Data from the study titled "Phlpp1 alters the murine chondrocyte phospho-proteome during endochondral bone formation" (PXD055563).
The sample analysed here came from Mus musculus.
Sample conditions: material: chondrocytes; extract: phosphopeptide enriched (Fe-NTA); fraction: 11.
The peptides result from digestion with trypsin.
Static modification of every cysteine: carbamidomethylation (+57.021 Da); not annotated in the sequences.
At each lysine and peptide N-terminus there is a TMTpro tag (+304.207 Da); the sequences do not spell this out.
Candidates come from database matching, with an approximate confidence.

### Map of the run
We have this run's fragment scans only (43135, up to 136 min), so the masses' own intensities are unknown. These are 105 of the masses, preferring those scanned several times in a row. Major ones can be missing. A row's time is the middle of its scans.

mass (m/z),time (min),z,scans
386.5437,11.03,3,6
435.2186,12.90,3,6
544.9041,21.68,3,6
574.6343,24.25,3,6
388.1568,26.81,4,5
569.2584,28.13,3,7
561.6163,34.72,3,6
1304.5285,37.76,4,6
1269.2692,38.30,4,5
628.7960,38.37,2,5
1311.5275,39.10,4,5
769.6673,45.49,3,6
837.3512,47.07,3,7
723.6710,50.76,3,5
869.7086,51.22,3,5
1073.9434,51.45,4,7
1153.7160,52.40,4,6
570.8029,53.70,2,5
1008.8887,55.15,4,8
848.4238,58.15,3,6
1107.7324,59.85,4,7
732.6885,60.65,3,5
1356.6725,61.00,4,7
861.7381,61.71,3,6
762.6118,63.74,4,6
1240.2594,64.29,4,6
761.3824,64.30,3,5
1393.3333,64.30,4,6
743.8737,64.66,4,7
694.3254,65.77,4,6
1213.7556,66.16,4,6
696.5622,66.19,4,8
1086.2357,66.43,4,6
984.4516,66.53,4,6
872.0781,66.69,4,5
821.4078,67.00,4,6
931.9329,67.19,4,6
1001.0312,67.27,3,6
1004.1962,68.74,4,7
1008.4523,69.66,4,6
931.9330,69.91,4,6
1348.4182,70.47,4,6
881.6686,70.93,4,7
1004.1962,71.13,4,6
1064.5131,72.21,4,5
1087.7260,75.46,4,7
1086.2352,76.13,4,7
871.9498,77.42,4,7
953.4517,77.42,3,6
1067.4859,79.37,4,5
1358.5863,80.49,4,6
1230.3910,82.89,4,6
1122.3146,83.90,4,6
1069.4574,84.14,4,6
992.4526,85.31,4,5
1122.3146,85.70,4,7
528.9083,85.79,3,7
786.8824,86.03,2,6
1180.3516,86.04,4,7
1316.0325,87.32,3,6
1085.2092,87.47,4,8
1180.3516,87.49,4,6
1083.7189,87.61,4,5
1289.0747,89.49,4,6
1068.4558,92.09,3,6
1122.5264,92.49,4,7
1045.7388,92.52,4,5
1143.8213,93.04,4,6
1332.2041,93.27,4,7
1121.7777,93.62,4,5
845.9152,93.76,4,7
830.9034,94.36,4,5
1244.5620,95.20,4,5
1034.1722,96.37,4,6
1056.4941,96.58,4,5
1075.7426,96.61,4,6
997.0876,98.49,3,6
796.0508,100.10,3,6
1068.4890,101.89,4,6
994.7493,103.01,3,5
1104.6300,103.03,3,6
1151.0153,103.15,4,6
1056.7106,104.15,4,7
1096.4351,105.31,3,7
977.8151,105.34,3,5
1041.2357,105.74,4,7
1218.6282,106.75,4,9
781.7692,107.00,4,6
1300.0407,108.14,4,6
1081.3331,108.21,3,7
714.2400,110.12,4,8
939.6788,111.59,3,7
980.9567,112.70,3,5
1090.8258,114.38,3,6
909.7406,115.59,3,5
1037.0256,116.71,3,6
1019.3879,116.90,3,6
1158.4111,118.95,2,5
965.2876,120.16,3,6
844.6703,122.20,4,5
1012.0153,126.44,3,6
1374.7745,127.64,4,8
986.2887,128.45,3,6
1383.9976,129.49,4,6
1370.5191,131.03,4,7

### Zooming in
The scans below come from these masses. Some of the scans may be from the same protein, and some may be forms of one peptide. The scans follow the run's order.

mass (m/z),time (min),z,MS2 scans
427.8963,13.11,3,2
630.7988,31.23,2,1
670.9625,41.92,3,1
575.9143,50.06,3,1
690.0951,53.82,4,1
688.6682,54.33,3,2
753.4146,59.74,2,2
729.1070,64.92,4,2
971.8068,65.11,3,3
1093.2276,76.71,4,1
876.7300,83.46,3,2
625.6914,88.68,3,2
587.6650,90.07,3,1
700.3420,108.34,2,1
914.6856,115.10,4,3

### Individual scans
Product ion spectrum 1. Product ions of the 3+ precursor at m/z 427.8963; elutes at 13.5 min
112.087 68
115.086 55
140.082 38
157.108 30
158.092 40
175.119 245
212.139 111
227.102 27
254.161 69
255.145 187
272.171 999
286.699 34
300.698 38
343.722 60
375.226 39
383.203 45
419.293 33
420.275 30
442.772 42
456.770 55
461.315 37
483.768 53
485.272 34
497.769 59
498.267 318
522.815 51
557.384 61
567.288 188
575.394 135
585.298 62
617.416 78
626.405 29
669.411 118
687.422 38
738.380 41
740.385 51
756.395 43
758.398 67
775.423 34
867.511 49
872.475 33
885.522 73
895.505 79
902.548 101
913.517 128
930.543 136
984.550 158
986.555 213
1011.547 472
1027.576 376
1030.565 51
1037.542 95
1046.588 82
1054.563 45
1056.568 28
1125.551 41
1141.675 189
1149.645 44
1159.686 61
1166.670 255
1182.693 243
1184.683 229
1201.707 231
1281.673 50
Potential peptides:
- REPRS(+79.97)PR (prob. 55%)
- another sequence or form (prob. 45%)
Peaks accounted for: imm(R-NH3) (112.087), y1-H2O (157.108), y1-NH3 (158.092), y1 (175.119), y2-H2O (254.161), y2-NH3 (255.145), y2 (272.171), int EPR (383.203), b5-H3PO4++ (456.770), b1 (461.315), b3-H2O (669.411), b3 (687.422), precursor (1281.673)

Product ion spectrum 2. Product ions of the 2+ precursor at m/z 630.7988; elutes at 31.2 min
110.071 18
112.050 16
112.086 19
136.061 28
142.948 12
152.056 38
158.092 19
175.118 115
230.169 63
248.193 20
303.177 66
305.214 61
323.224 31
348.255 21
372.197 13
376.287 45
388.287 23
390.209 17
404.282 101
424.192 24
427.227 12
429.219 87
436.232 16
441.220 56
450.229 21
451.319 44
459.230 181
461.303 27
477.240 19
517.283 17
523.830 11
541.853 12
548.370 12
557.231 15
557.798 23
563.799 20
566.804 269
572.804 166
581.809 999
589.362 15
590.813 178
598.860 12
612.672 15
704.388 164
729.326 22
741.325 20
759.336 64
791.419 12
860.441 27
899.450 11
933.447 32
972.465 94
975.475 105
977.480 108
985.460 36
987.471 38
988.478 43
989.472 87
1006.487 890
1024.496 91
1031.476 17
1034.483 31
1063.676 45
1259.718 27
Potential peptides:
- VGAGDSS(+79.97)GAR (prob. 85%)
- VGAGDS(+79.97)SGAR (prob. 10%)
The site of the modification is ambiguous.
Fragments explained for the leading candidate: imm(R-NH3) (112.086), y1-NH3 (158.092), y1 (175.118), y3 (303.177), intact tag (305.214), y4-H3PO4 (372.197), a1 (376.287), b1 (404.282), y5-H3PO4 (459.230), b2 (461.303), precursor-H3PO4++ (581.809), b4 (589.362), b5 (704.388), y9-H3PO4 (759.336), b6 (791.419), b7-H3PO4 (860.441)

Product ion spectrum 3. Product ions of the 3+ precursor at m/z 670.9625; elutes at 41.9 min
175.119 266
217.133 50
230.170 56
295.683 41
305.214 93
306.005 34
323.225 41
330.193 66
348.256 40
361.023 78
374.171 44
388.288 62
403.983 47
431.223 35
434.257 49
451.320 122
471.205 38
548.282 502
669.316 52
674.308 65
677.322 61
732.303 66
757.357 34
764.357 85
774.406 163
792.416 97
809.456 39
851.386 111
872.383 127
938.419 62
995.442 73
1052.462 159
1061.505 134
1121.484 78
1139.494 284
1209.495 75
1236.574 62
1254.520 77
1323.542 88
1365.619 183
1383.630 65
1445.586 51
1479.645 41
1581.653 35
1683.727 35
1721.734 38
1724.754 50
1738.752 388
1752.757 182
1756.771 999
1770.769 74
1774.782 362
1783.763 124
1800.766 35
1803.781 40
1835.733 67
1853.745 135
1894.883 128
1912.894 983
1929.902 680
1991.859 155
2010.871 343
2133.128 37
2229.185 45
Potential peptides:
- ERS(+79.97)DSGGSSSEPFER (prob. 99%)
Peaks accounted for: y1 (175.119), b2++ (295.683), intact tag (305.214), b3-H3PO4++ (330.193), y6-NH3++ (374.171), b5-H3PO4++ (431.223), b1 (434.257), b5-H2O++ (471.205), y4 (548.282), y5 (677.322), b11++ (732.303), b3 (757.357), y6 (764.357), b4-H3PO4 (774.406), y7 (851.386), b4 (872.383), y8 (938.419), y9 (995.442), y10 (1052.462), y11-H2O (1121.484), y11 (1139.494), b10-H3PO4 (1236.574), y12 (1254.520), y13-H3PO4 (1323.542), b11-H3PO4 (1365.619), b11-H2O (1445.586), y14-H3PO4 (1479.645), precursor (2010.871)

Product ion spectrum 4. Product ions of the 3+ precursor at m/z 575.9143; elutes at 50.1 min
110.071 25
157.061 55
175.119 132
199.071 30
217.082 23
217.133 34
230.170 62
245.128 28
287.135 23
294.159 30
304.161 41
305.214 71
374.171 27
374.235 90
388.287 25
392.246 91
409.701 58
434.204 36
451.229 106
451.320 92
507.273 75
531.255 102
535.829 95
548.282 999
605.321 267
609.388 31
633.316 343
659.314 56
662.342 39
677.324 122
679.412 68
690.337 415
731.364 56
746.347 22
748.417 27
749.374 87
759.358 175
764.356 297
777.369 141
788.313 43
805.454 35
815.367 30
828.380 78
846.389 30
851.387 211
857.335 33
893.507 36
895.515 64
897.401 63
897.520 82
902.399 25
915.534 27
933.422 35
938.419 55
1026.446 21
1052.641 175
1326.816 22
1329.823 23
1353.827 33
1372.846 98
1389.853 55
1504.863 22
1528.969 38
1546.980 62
Relative to scan 3, this peptide measures about 285.14 Da lighter. The peaks in common include scan 3's y1, y4, y5, y6, y7 and y8.
Potential peptides:
- SDS(+79.97)GGSSSEPFER (prob. 99%)
Peaks accounted for: y1 (175.119), int SE-H2O (199.071), int SE (217.082), int PF-CO (217.133), int PF (245.128), y2-NH3 (287.135), y2 (304.161), intact tag (305.214), y6-NH3++ (374.171), b1 (392.246), y3-NH3 (434.204), y3 (451.229), b2 (507.273), y4-NH3 (531.255), y4 (548.282), b4-H3PO4 (633.316), y5-H2O (659.314), y5 (677.324), b5-H3PO4 (690.337), y6-H2O (746.347), y6 (764.356), b6-H3PO4 (777.369), b5 (788.313), y7 (851.387), b6-H2O (857.335), y8 (938.419)

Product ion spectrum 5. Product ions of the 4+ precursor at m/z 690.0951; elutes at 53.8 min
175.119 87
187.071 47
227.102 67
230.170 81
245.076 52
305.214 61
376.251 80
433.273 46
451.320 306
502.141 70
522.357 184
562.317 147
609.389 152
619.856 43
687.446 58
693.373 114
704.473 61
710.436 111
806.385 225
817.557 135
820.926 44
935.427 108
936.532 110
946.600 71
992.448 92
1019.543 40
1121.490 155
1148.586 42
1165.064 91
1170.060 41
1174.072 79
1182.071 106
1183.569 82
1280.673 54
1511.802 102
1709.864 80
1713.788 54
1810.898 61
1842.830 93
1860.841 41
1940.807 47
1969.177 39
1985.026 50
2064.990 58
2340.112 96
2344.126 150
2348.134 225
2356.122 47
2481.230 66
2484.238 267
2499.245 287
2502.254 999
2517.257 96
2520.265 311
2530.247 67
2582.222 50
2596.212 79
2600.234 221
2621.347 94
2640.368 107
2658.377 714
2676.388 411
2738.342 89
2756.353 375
Potential peptides:
- TASETRS(+79.97)EGSEYEEIPKR (prob. 65%)
- TASET(+79.97)RSEGSEYEEIPKR (prob. 15%)
- T(+79.97)ASETRSEGSEYEEIPKR (prob. 5%)
- another sequence or form (prob. 15%)
The site of the modification is ambiguous.
Fragments explained for the leading candidate: y1 (175.119), intact tag (305.214), y7++ (619.856), y3-NH3 (687.446), b4 (693.373), y3 (704.473), y4 (817.557), y11++ (820.926), y5 (946.600), b7-H3PO4 (1019.543), b8-H3PO4 (1148.586), y10 (1511.802), y12-H3PO4 (1709.864), b13-H3PO4 (1713.788), b14-H3PO4 (1842.830), b14 (1940.807), y14 (2064.990)

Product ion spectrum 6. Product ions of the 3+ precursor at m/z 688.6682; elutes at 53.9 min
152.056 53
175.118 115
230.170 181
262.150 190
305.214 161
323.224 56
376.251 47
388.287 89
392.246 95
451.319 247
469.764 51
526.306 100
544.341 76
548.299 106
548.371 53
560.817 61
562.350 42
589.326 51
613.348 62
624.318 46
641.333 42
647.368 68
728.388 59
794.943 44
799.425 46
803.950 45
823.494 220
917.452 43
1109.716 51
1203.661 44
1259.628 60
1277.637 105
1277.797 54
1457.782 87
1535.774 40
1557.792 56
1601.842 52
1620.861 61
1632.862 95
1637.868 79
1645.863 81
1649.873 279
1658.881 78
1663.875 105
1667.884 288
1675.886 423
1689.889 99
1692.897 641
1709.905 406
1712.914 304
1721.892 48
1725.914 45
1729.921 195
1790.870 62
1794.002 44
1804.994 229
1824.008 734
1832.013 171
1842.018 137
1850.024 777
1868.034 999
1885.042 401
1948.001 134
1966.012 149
Potential peptides:
- SS(+79.97)SVTS(+79.97)IDKESR (prob. 45%)
- SSS(+79.97)VTS(+79.97)IDKESR (prob. 30%)
- SSSVT(+79.97)S(+79.97)IDKESR (prob. 5%)
- another sequence or form (prob. 20%)
The site of the modification is ambiguous.
Fragments explained for the leading candidate: y1 (175.118), y2 (262.150), intact tag (305.214), b1 (392.246), y5++ (469.764), y6++ (526.306), b3-H3PO4 (548.299), y7-H3PO4++ (560.817), b4-H3PO4 (647.368), y4 (823.494)

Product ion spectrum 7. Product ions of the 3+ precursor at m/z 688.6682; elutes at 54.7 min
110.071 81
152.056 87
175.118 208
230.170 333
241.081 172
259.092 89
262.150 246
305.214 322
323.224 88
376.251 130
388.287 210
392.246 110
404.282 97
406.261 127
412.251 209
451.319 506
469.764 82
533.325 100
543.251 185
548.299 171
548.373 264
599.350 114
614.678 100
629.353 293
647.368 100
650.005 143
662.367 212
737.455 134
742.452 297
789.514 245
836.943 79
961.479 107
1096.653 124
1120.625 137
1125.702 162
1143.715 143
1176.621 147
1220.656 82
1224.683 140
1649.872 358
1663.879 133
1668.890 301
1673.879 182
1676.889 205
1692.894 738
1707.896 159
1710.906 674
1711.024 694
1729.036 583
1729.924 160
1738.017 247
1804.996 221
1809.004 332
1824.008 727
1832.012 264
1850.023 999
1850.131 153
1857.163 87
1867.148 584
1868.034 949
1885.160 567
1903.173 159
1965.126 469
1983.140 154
Potential peptides:
- SS(+79.97)SVTS(+79.97)IDKESR (prob. 45%)
- SSS(+79.97)VTS(+79.97)IDKESR (prob. 30%)
- SSSVT(+79.97)S(+79.97)IDKESR (prob. 5%)
- SS(+79.97)SVT(+79.97)SIDKESR (prob. 5%)
- another sequence or form (prob. 15%)
The site of the modification is ambiguous.
Fragments explained for the leading candidate: y1 (175.118), y2 (262.150), intact tag (305.214), b1 (392.246), y4++ (412.251), y5++ (469.764), b3-H3PO4 (548.299), b4-H3PO4 (647.368), y7-H3PO4 (1120.625)

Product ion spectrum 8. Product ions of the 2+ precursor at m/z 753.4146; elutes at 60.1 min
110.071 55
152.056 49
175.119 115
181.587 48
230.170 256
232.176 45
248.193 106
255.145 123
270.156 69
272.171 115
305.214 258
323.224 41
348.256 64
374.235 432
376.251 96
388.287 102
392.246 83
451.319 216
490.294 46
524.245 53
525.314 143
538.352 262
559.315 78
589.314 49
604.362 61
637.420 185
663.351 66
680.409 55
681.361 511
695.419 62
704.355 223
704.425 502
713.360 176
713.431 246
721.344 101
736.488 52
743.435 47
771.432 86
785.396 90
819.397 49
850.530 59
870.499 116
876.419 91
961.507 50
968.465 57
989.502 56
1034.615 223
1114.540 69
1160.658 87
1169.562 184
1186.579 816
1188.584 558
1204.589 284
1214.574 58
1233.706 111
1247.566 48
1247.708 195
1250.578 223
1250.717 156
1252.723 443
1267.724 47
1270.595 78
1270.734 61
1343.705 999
Potential peptides:
- S(+79.97)PSNVVSK (prob. 95%)
Peaks accounted for: intact tag (305.214), y1 (451.319), y2 (538.352), y3 (637.420), precursor-H3PO4++ (704.425), y4 (736.488), b5-H3PO4 (771.432), y5 (850.530), b6-H3PO4 (870.499), y7 (1034.615)

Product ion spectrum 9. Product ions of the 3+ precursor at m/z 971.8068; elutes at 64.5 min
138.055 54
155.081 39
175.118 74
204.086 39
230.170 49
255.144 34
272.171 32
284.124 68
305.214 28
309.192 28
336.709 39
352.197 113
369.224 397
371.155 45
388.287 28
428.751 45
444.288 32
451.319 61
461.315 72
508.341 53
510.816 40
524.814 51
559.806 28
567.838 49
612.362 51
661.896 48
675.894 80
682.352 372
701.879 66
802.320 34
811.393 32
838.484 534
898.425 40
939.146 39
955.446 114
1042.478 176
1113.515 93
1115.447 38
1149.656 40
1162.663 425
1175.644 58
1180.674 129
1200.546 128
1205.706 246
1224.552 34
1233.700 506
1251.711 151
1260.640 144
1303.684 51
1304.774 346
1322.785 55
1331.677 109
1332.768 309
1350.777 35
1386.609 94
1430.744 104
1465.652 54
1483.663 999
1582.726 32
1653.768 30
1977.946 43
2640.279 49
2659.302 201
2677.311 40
Potential peptides:
- RPGGPS(+79.97)PLNAVPGESASGSEPSEPPR (prob. 99%)
Peaks accounted for: int PG (155.081), y1 (175.118), y2-NH3 (255.144), y2 (272.171), int PGE (284.124), intact tag (305.214), b4++ (336.709), y3-NH3 (352.197), y3 (369.224), int PGES (371.155), b1 (461.315), b8-H3PO4++ (524.814), y6 (682.352), y7 (811.393), b6-H3PO4 (838.484), y8 (898.425), precursor-H3PO4+++ (939.146), y9 (955.446), y10 (1042.478), y11 (1113.515), b9-H3PO4 (1162.663), y12 (1200.546), b10-H3PO4 (1233.700), b9 (1260.640), a10 (1303.684), b10 (1331.677), b11-H3PO4 (1332.768), y14 (1386.609), b11 (1430.744), y15-H2O (1465.652), y15 (1483.663), y16 (1582.726), y17 (1653.768), y20 (1977.946)

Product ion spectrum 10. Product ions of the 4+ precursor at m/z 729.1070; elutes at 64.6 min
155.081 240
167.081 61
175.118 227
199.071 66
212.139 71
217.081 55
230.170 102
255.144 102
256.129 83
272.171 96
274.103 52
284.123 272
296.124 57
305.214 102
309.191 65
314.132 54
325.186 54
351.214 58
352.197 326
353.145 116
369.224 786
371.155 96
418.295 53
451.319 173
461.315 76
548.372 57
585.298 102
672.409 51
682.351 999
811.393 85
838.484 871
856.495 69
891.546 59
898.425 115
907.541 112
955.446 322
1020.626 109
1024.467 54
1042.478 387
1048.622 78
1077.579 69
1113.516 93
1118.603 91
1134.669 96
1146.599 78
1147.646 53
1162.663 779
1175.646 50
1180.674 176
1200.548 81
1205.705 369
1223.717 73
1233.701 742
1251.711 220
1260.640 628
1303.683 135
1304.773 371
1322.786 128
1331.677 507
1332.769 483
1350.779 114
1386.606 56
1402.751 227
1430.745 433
The same neutral mass as scan 9, at another charge and at about the same time. Recurring here: that scan's y6, y7, y8, y9, y10, y11, y12 and y14.
Potential peptides:
- RPGGPS(+79.97)PLNAVPGESASGSEPSEPPR (prob. 99%)
Peaks accounted for: int PG (155.081), y1 (175.118), int ES-H2O (199.071), int ES (217.081), y2-NH3 (255.144), y2 (272.171), int GES (274.103), int PGE (284.123), int SEP-H2O (296.124), intact tag (305.214), int SEP (314.132), int PLN (325.186), y3-H2O (351.214), y3-NH3 (352.197), y3 (369.224), int PGES (371.155), b1 (461.315), y5 (585.298), b4 (672.409), y6 (682.351), y7 (811.393), b6-H3PO4 (838.484), y8 (898.425), y9 (955.446), y10-H2O (1024.467), y10 (1042.478), b8-H3PO4 (1048.622), y11 (1113.516), a8 (1118.603), b8 (1146.599), b9-H3PO4 (1162.663), y12 (1200.548), b10-H3PO4 (1233.701), b9 (1260.640), a10 (1303.683), b10 (1331.677), b11-H3PO4 (1332.769), y14 (1386.606), a11 (1402.751), b11 (1430.745)

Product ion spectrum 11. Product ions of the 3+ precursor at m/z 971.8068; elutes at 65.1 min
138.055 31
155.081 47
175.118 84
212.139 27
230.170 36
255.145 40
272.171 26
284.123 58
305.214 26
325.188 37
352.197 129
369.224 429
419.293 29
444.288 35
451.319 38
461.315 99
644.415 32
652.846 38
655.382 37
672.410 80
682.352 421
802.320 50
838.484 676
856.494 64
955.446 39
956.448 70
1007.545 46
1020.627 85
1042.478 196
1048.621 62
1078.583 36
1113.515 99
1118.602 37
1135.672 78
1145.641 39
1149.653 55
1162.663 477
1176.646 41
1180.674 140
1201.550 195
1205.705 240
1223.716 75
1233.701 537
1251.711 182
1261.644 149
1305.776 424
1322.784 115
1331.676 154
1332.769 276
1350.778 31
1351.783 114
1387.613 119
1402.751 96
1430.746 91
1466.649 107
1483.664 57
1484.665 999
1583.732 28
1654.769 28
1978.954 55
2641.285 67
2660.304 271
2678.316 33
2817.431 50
The same precursor as scan 9. Recurring here: that scan's y1, y2, y3, y6, y9, y10, y11 and y15.
Potential peptides:
- RPGGPS(+79.97)PLNAVPGESASGSEPSEPPR (prob. 99%)
Peaks accounted for: int PG (155.081), y1 (175.118), y2-NH3 (255.145), y2 (272.171), int PGE (284.123), intact tag (305.214), int PLN (325.188), y3-NH3 (352.197), y3 (369.224), b1 (461.315), a4 (644.415), b4-NH3 (655.382), b4 (672.410), y6 (682.352), b6-H3PO4 (838.484), y9 (955.446), y10 (1042.478), b8-H3PO4 (1048.621), y11 (1113.515), b9-H3PO4 (1162.663), b10-H3PO4 (1233.701), b10 (1331.676), b11-H3PO4 (1332.769), a11 (1402.751), b11 (1430.746), y15-NH3 (1466.649), y15 (1483.664)

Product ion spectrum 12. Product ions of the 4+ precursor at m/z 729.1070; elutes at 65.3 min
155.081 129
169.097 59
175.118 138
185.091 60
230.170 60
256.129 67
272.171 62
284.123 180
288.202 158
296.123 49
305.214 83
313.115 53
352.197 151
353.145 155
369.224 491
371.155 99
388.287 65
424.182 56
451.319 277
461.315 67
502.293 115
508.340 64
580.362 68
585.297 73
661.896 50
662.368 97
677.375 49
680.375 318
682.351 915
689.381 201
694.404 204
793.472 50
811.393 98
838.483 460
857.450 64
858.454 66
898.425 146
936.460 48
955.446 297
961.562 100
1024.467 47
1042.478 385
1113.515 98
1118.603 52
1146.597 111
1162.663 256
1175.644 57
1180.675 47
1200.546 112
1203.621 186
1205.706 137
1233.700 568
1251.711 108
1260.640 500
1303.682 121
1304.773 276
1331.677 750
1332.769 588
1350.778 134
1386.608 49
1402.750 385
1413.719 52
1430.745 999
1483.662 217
The same precursor as scan 10. The peaks in common include scan 10's y6, y7, y8, y9, y10, y11, y12 and y14.
Potential peptides:
- RPGGPS(+79.97)PLNAVPGESASGSEPSEPPR (prob. 99%)
Peaks accounted for: int PG (155.081), y1 (175.118), int PS (185.091), y2 (272.171), int PGE (284.123), intact tag (305.214), y3-NH3 (352.197), y3 (369.224), int PGES (371.155), b1 (461.315), y5 (585.297), y6 (682.351), y7 (811.393), b6-H3PO4 (838.483), y8 (898.425), b6 (936.460), y9 (955.446), y10-H2O (1024.467), y10 (1042.478), y11 (1113.515), a8 (1118.603), b8 (1146.597), b9-H3PO4 (1162.663), y12 (1200.546), b10-H3PO4 (1233.700), b9 (1260.640), a10 (1303.682), b10 (1331.677), b11-H3PO4 (1332.769), y14 (1386.608), a11 (1402.750), b11-NH3 (1413.719), b11 (1430.745), y15 (1483.662)

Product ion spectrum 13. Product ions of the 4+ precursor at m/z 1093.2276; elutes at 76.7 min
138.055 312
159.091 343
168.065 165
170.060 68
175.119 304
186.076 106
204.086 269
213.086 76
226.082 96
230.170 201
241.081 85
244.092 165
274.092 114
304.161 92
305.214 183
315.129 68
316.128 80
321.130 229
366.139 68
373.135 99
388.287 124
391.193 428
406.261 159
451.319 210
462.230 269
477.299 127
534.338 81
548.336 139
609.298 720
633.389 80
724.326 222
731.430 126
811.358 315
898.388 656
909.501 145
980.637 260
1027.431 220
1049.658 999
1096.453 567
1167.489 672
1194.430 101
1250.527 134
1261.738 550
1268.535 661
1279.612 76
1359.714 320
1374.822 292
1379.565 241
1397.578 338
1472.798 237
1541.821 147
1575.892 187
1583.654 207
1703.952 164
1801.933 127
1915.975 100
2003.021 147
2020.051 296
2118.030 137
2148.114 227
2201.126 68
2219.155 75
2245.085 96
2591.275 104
Potential peptides:
- TAAKS(+79.97)PDLSNQNSDQANEEWETAS(+79.97)ESSDFASER (prob. 99%)
Peaks accounted for: imm(W) (159.091), y1 (175.119), int PD (213.086), int DQ (244.092), y2 (304.161), intact tag (305.214), int DQA (315.129), int EW (316.128), int NEE (373.135), y3 (391.193), b1 (406.261), y4 (462.230), b2 (477.299), b3 (548.336), y5 (609.298), y6 (724.326), b9-H3PO4++ (731.430), y7 (811.358), y8 (898.388), b12-H3PO4++ (909.501), b4 (980.637), y9 (1027.431), b5-H3PO4 (1049.658), y10-H3PO4 (1096.453), y11-H3PO4 (1167.489), y10 (1194.430), b7-H3PO4 (1261.738), y12-H3PO4 (1268.535), b7 (1359.714), b8-H3PO4 (1374.822), y13-H3PO4 (1397.578), b8 (1472.798), b9-H2O (1541.821), b10-H3PO4 (1575.892), y14-H3PO4 (1583.654), b11-H3PO4 (1703.952), b11 (1801.933), b12 (1915.975), b13 (2003.021), b14-H3PO4 (2020.051), b14 (2118.030), b15-H3PO4 (2148.114), b16-H3PO4 (2219.155), b19-H3PO4 (2591.275)

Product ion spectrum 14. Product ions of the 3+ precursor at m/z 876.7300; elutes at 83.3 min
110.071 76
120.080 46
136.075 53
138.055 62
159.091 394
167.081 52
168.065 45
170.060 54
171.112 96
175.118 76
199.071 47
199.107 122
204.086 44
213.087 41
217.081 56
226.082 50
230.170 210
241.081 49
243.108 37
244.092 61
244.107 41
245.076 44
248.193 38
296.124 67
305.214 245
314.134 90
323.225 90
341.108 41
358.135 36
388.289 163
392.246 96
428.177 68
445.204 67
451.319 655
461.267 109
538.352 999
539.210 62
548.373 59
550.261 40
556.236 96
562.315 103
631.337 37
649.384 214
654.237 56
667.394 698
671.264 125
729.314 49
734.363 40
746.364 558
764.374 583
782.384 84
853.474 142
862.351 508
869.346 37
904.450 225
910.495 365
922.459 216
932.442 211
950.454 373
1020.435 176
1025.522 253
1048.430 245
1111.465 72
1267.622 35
Potential peptides:
- SS(+79.97)TSDWPTDNQDGWESK (prob. 65%)
- SSTS(+79.97)DWPTDNQDGWESK (prob. 15%)
- SST(+79.97)SDWPTDNQDGWESK (prob. 15%)
The site of the modification is ambiguous.
Fragments explained for the leading candidate: imm(W) (159.091), int PT-CO (171.112), int TD-H2O (199.071), int PT (199.107), int TD (217.081), int NQ (243.108), int QD (244.092), int GW (244.107), int PTD-H2O (296.124), intact tag (305.214), int PTD (314.134), int DNQ (358.135), b1 (392.246), int PTDN (428.177), y1 (451.319), b2-H3PO4 (461.267), y2 (538.352), int PTDNQ (556.236), b3-H3PO4 (562.315), y3-H2O (649.384), y3 (667.394), int PTDNQD (671.264), b4-H2O (729.314), b5-H3PO4 (764.374), y4 (853.474), b5 (862.351), y5 (910.495), b6-H3PO4 (950.454), a6 (1020.435), y6 (1025.522), b6 (1048.430), y8 (1267.622)

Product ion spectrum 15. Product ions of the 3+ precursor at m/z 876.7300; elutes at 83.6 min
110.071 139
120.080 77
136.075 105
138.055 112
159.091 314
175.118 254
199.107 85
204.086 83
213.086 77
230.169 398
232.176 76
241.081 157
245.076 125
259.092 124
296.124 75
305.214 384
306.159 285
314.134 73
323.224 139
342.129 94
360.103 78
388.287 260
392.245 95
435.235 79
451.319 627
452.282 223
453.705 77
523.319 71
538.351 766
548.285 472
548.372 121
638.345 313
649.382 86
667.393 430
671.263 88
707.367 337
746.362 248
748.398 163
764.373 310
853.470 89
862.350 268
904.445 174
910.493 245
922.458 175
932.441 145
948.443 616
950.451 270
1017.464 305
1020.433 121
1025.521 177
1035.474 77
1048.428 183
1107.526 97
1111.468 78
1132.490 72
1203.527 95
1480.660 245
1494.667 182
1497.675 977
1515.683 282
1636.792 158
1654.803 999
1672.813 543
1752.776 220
Potential peptides:
- SS(+79.97)TSDWPTDNQDGWESK (prob. 35%)
- SSTS(+79.97)DWPTDNQDGWESK (prob. 35%)
- SST(+79.97)SDWPTDNQDGWESK (prob. 25%)
The site of the modification is ambiguous.
Fragments explained for the leading candidate: imm(W) (159.091), int PTD-H2O (296.124), intact tag (305.214), int PTD (314.134), b1 (392.245), y1 (451.319), y2 (538.351), y3-H2O (649.382), y3 (667.393), int PTDNQD (671.263), b5-H3PO4 (764.373), y4 (853.470), b5 (862.350), y5 (910.493), b6-H3PO4 (950.451), a6 (1020.433), y6 (1025.521), y15++ (1035.474), b6 (1048.428)

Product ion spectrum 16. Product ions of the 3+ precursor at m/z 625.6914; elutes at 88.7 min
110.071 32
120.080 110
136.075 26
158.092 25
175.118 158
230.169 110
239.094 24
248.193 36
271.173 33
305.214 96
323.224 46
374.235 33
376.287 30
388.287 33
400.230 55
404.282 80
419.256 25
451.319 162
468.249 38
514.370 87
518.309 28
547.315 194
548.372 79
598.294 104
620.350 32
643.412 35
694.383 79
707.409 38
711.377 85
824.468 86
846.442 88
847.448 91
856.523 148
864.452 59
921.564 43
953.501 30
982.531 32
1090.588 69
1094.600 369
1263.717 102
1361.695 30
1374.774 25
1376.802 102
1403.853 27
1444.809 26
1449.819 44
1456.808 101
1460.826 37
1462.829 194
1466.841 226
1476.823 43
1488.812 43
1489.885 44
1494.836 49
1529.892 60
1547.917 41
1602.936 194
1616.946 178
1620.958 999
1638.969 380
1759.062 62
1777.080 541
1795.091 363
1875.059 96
Potential peptides:
- S(+79.97)KDNVELILR (prob. 90%)
Peaks accounted for: y1-NH3 (158.092), y1 (175.118), y2-NH3 (271.173), intact tag (305.214), y4 (514.370), b4-H3PO4++ (518.309), y5 (643.412), y7 (856.523), b3-H3PO4 (921.564), b6-H3PO4 (1263.717), b6 (1361.695), b7-H3PO4 (1376.802), y9 (1403.853), b8-H3PO4 (1489.885), precursor (1875.059)

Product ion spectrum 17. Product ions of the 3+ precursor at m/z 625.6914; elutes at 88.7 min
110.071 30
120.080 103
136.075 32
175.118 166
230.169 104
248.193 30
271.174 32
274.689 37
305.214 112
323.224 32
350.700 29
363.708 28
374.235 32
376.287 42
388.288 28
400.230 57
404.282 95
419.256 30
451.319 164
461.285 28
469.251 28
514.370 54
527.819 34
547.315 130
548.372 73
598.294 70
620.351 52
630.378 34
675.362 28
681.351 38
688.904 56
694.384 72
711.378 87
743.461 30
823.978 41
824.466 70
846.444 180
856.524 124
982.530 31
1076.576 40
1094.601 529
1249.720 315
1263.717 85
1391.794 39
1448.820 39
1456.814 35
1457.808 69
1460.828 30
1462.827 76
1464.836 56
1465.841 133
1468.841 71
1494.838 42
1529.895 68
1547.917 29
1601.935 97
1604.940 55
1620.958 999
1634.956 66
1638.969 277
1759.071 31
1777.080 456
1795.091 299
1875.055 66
Same precursor as scan 16 and at about the same time. Shared peaks include that scan's y1, y4 and y7.
Potential peptides:
- S(+79.97)KDNVELILR (prob. 90%)
Peaks accounted for: y1 (175.118), y2-NH3 (271.174), intact tag (305.214), b3-H3PO4++ (461.285), y4 (514.370), b6++ (681.351), b7-H3PO4++ (688.904), y7 (856.524), b6-H3PO4 (1263.717), precursor (1875.055)

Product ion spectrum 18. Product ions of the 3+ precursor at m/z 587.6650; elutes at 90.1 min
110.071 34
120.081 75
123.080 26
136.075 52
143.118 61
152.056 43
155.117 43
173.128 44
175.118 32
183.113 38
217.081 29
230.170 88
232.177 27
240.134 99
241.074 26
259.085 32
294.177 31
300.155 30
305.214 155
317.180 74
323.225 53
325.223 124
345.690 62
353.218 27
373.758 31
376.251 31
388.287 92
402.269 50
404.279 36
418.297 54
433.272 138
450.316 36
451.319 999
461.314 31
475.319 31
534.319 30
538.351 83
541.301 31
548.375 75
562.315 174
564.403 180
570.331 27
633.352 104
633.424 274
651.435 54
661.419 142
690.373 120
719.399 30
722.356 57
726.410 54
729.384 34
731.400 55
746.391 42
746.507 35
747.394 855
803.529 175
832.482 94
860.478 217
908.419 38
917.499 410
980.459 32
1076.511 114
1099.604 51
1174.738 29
Potential peptides:
- QEAGGLGIS(+79.97)IK (prob. 99%)
Peaks accounted for: intact tag (305.214), y4-H3PO4++ (373.758), y5-H3PO4++ (402.269), b1 (433.272), y1 (451.319), a2 (534.319), b2 (562.315), y2 (564.403), b3 (633.352), y3-H3PO4 (633.424), b4 (690.373), a5 (719.399), b5-H2O (729.384), y3 (731.400), y4-H3PO4 (746.507), b5 (747.394), y5-H3PO4 (803.529), a6 (832.482), b6 (860.478), b7 (917.499), b9-H3PO4 (1099.604)

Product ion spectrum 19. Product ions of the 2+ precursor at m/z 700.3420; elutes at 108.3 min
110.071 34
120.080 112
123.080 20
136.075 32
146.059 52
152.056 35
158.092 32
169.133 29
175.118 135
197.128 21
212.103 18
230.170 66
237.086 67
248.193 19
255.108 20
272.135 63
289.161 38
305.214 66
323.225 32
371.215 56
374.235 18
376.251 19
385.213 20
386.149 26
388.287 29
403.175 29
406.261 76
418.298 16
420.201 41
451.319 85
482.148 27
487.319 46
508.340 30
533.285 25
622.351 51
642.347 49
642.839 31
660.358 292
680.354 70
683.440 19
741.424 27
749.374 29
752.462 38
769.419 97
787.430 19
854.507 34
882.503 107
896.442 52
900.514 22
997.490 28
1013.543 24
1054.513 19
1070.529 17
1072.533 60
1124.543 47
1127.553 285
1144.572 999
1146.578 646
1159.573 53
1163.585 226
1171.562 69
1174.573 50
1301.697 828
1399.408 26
Potential peptides:
- TFS(+79.97)FLMNR (prob. 99%)
Peaks accounted for: imm(F) (120.080), y1-NH3 (158.092), y1 (175.118), y2-NH3 (272.135), y2 (289.161), intact tag (305.214), y3-NH3 (403.175), b1 (406.261), y3 (420.201), y4 (533.285), b3-H3PO4 (622.351), y5 (680.354), y6-H3PO4 (749.374), b4-H3PO4 (769.419), b5-H3PO4 (882.503), y7-H3PO4 (896.442), b6-H3PO4 (1013.543)

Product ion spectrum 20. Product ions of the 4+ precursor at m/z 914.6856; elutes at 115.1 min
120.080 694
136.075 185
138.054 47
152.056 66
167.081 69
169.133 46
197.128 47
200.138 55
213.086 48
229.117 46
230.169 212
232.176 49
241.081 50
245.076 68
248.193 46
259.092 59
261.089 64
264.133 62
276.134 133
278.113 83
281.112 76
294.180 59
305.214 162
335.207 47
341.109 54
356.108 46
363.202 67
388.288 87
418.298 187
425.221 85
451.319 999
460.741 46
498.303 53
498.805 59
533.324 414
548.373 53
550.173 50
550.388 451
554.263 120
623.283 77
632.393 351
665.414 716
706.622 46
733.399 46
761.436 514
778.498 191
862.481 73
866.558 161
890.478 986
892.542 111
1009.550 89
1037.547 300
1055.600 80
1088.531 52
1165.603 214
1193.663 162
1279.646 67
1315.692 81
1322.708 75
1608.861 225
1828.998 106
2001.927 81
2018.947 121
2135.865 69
Potential peptides:
- LDVEEFQNDEEDLS(+79.97)PPVMEYNIDVK (prob. 99%)
Peaks accounted for: imm(F) (120.080), imm(Y) (136.075), int PV-CO (169.133), int PV (197.128), int VE (229.117), int EE-H2O (241.081), int DE (245.076), int EE (259.092), int ME (261.089), int FQ (276.134), int YN (278.113), int PPV (294.180), intact tag (305.214), b1 (418.298), int PPVM (425.221), y1 (451.319), b2 (533.324), y2 (550.388), int PPVME (554.263), b3 (632.393), y3 (665.414), b4 (761.436), y4 (778.498), a5 (862.481), b5 (890.478), y5 (892.542), a6 (1009.550), b6 (1037.547), y6 (1055.600), b7 (1165.603), b8 (1279.646), y8 (1315.692), y11 (1608.861)

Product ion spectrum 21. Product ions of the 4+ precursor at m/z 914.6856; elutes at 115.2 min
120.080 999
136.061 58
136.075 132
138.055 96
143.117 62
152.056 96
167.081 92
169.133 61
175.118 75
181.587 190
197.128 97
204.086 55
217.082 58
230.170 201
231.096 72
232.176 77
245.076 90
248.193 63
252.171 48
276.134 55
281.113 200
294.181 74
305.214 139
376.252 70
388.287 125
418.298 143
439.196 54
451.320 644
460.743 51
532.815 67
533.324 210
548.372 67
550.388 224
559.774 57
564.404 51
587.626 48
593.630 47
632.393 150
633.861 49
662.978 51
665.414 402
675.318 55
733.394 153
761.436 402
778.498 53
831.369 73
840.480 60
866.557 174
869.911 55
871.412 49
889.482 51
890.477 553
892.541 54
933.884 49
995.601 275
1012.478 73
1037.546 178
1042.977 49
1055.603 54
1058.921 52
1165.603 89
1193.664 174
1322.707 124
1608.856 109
The same precursor as scan 20 and at about the same time. The peaks in common include scan 20's b7, y1, y2, y3, y4, y5, y6 and y11.
Potential peptides:
- LDVEEFQNDEEDLS(+79.97)PPVMEYNIDVK (prob. 99%)
Peaks accounted for: imm(F) (120.080), imm(Y) (136.075), int PV-CO (169.133), int PV (197.128), int DE-CO (217.082), int DE (245.076), int FQ (276.134), int PPV (294.181), intact tag (305.214), b1 (418.298), y1 (451.320), b2 (533.324), y2 (550.388), b3 (632.393), y3 (665.414), b4 (761.436), y4 (778.498), b5 (890.477), y5 (892.541), b6 (1037.546), y6 (1055.603), b7 (1165.603), y11 (1608.856)

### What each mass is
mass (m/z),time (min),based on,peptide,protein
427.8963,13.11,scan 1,REPRS(+79.97)PR (uncertain),"Stxbp5, if the peptide is right"
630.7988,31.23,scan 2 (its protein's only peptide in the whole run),VGAGDSS(+79.97)GAR (site uncertain),Hacd2 (rests on one peptide)
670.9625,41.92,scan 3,ERS(+79.97)DSGGSSSEPFER,Prrc2a
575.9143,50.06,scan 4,SDS(+79.97)GGSSSEPFER,Prrc2a
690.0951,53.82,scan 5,TASETRS(+79.97)EGSEYEEIPKR (site uncertain),Prrc2a
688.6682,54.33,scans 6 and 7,SS(+79.97)SVTS(+79.97)IDKESR (site uncertain),Stxbp5
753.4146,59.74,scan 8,S(+79.97)PSNVVSK,Snap23
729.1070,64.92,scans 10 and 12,RPGGPS(+79.97)PLNAVPGESASGSEPSEPPR,Prrc2a
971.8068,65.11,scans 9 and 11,RPGGPS(+79.97)PLNAVPGESASGSEPSEPPR,Prrc2a
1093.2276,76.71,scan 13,TAAKS(+79.97)PDLSNQNSDQANEEWETAS(+79.97)ESSDFASER,Prrc2a
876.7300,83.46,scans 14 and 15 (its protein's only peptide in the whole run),SS(+79.97)TSDWPTDNQDGWESK (site uncertain),Kat6a (rests on one peptide)
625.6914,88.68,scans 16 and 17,S(+79.97)KDNVELILR,Git2
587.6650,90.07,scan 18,QEAGGLGIS(+79.97)IK,Sntb2
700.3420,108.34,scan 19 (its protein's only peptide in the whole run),TFS(+79.97)FLMNR,Arhgef28 (rests on one peptide)
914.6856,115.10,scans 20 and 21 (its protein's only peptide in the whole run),LDVEEFQNDEEDLS(+79.97)PPVMEYNIDVK,Dzip3 (rests on one peptide)

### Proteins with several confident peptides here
- Scans 3, 4, 5, 9, 10, 11, 12 and 13: 5 peptides of Protein PRRC2A (Prrc2a, Q7TSC1). These scans cover residues 757-771, 1081-1098, 1298-1330 and 1682-1707 of its 2158 residues.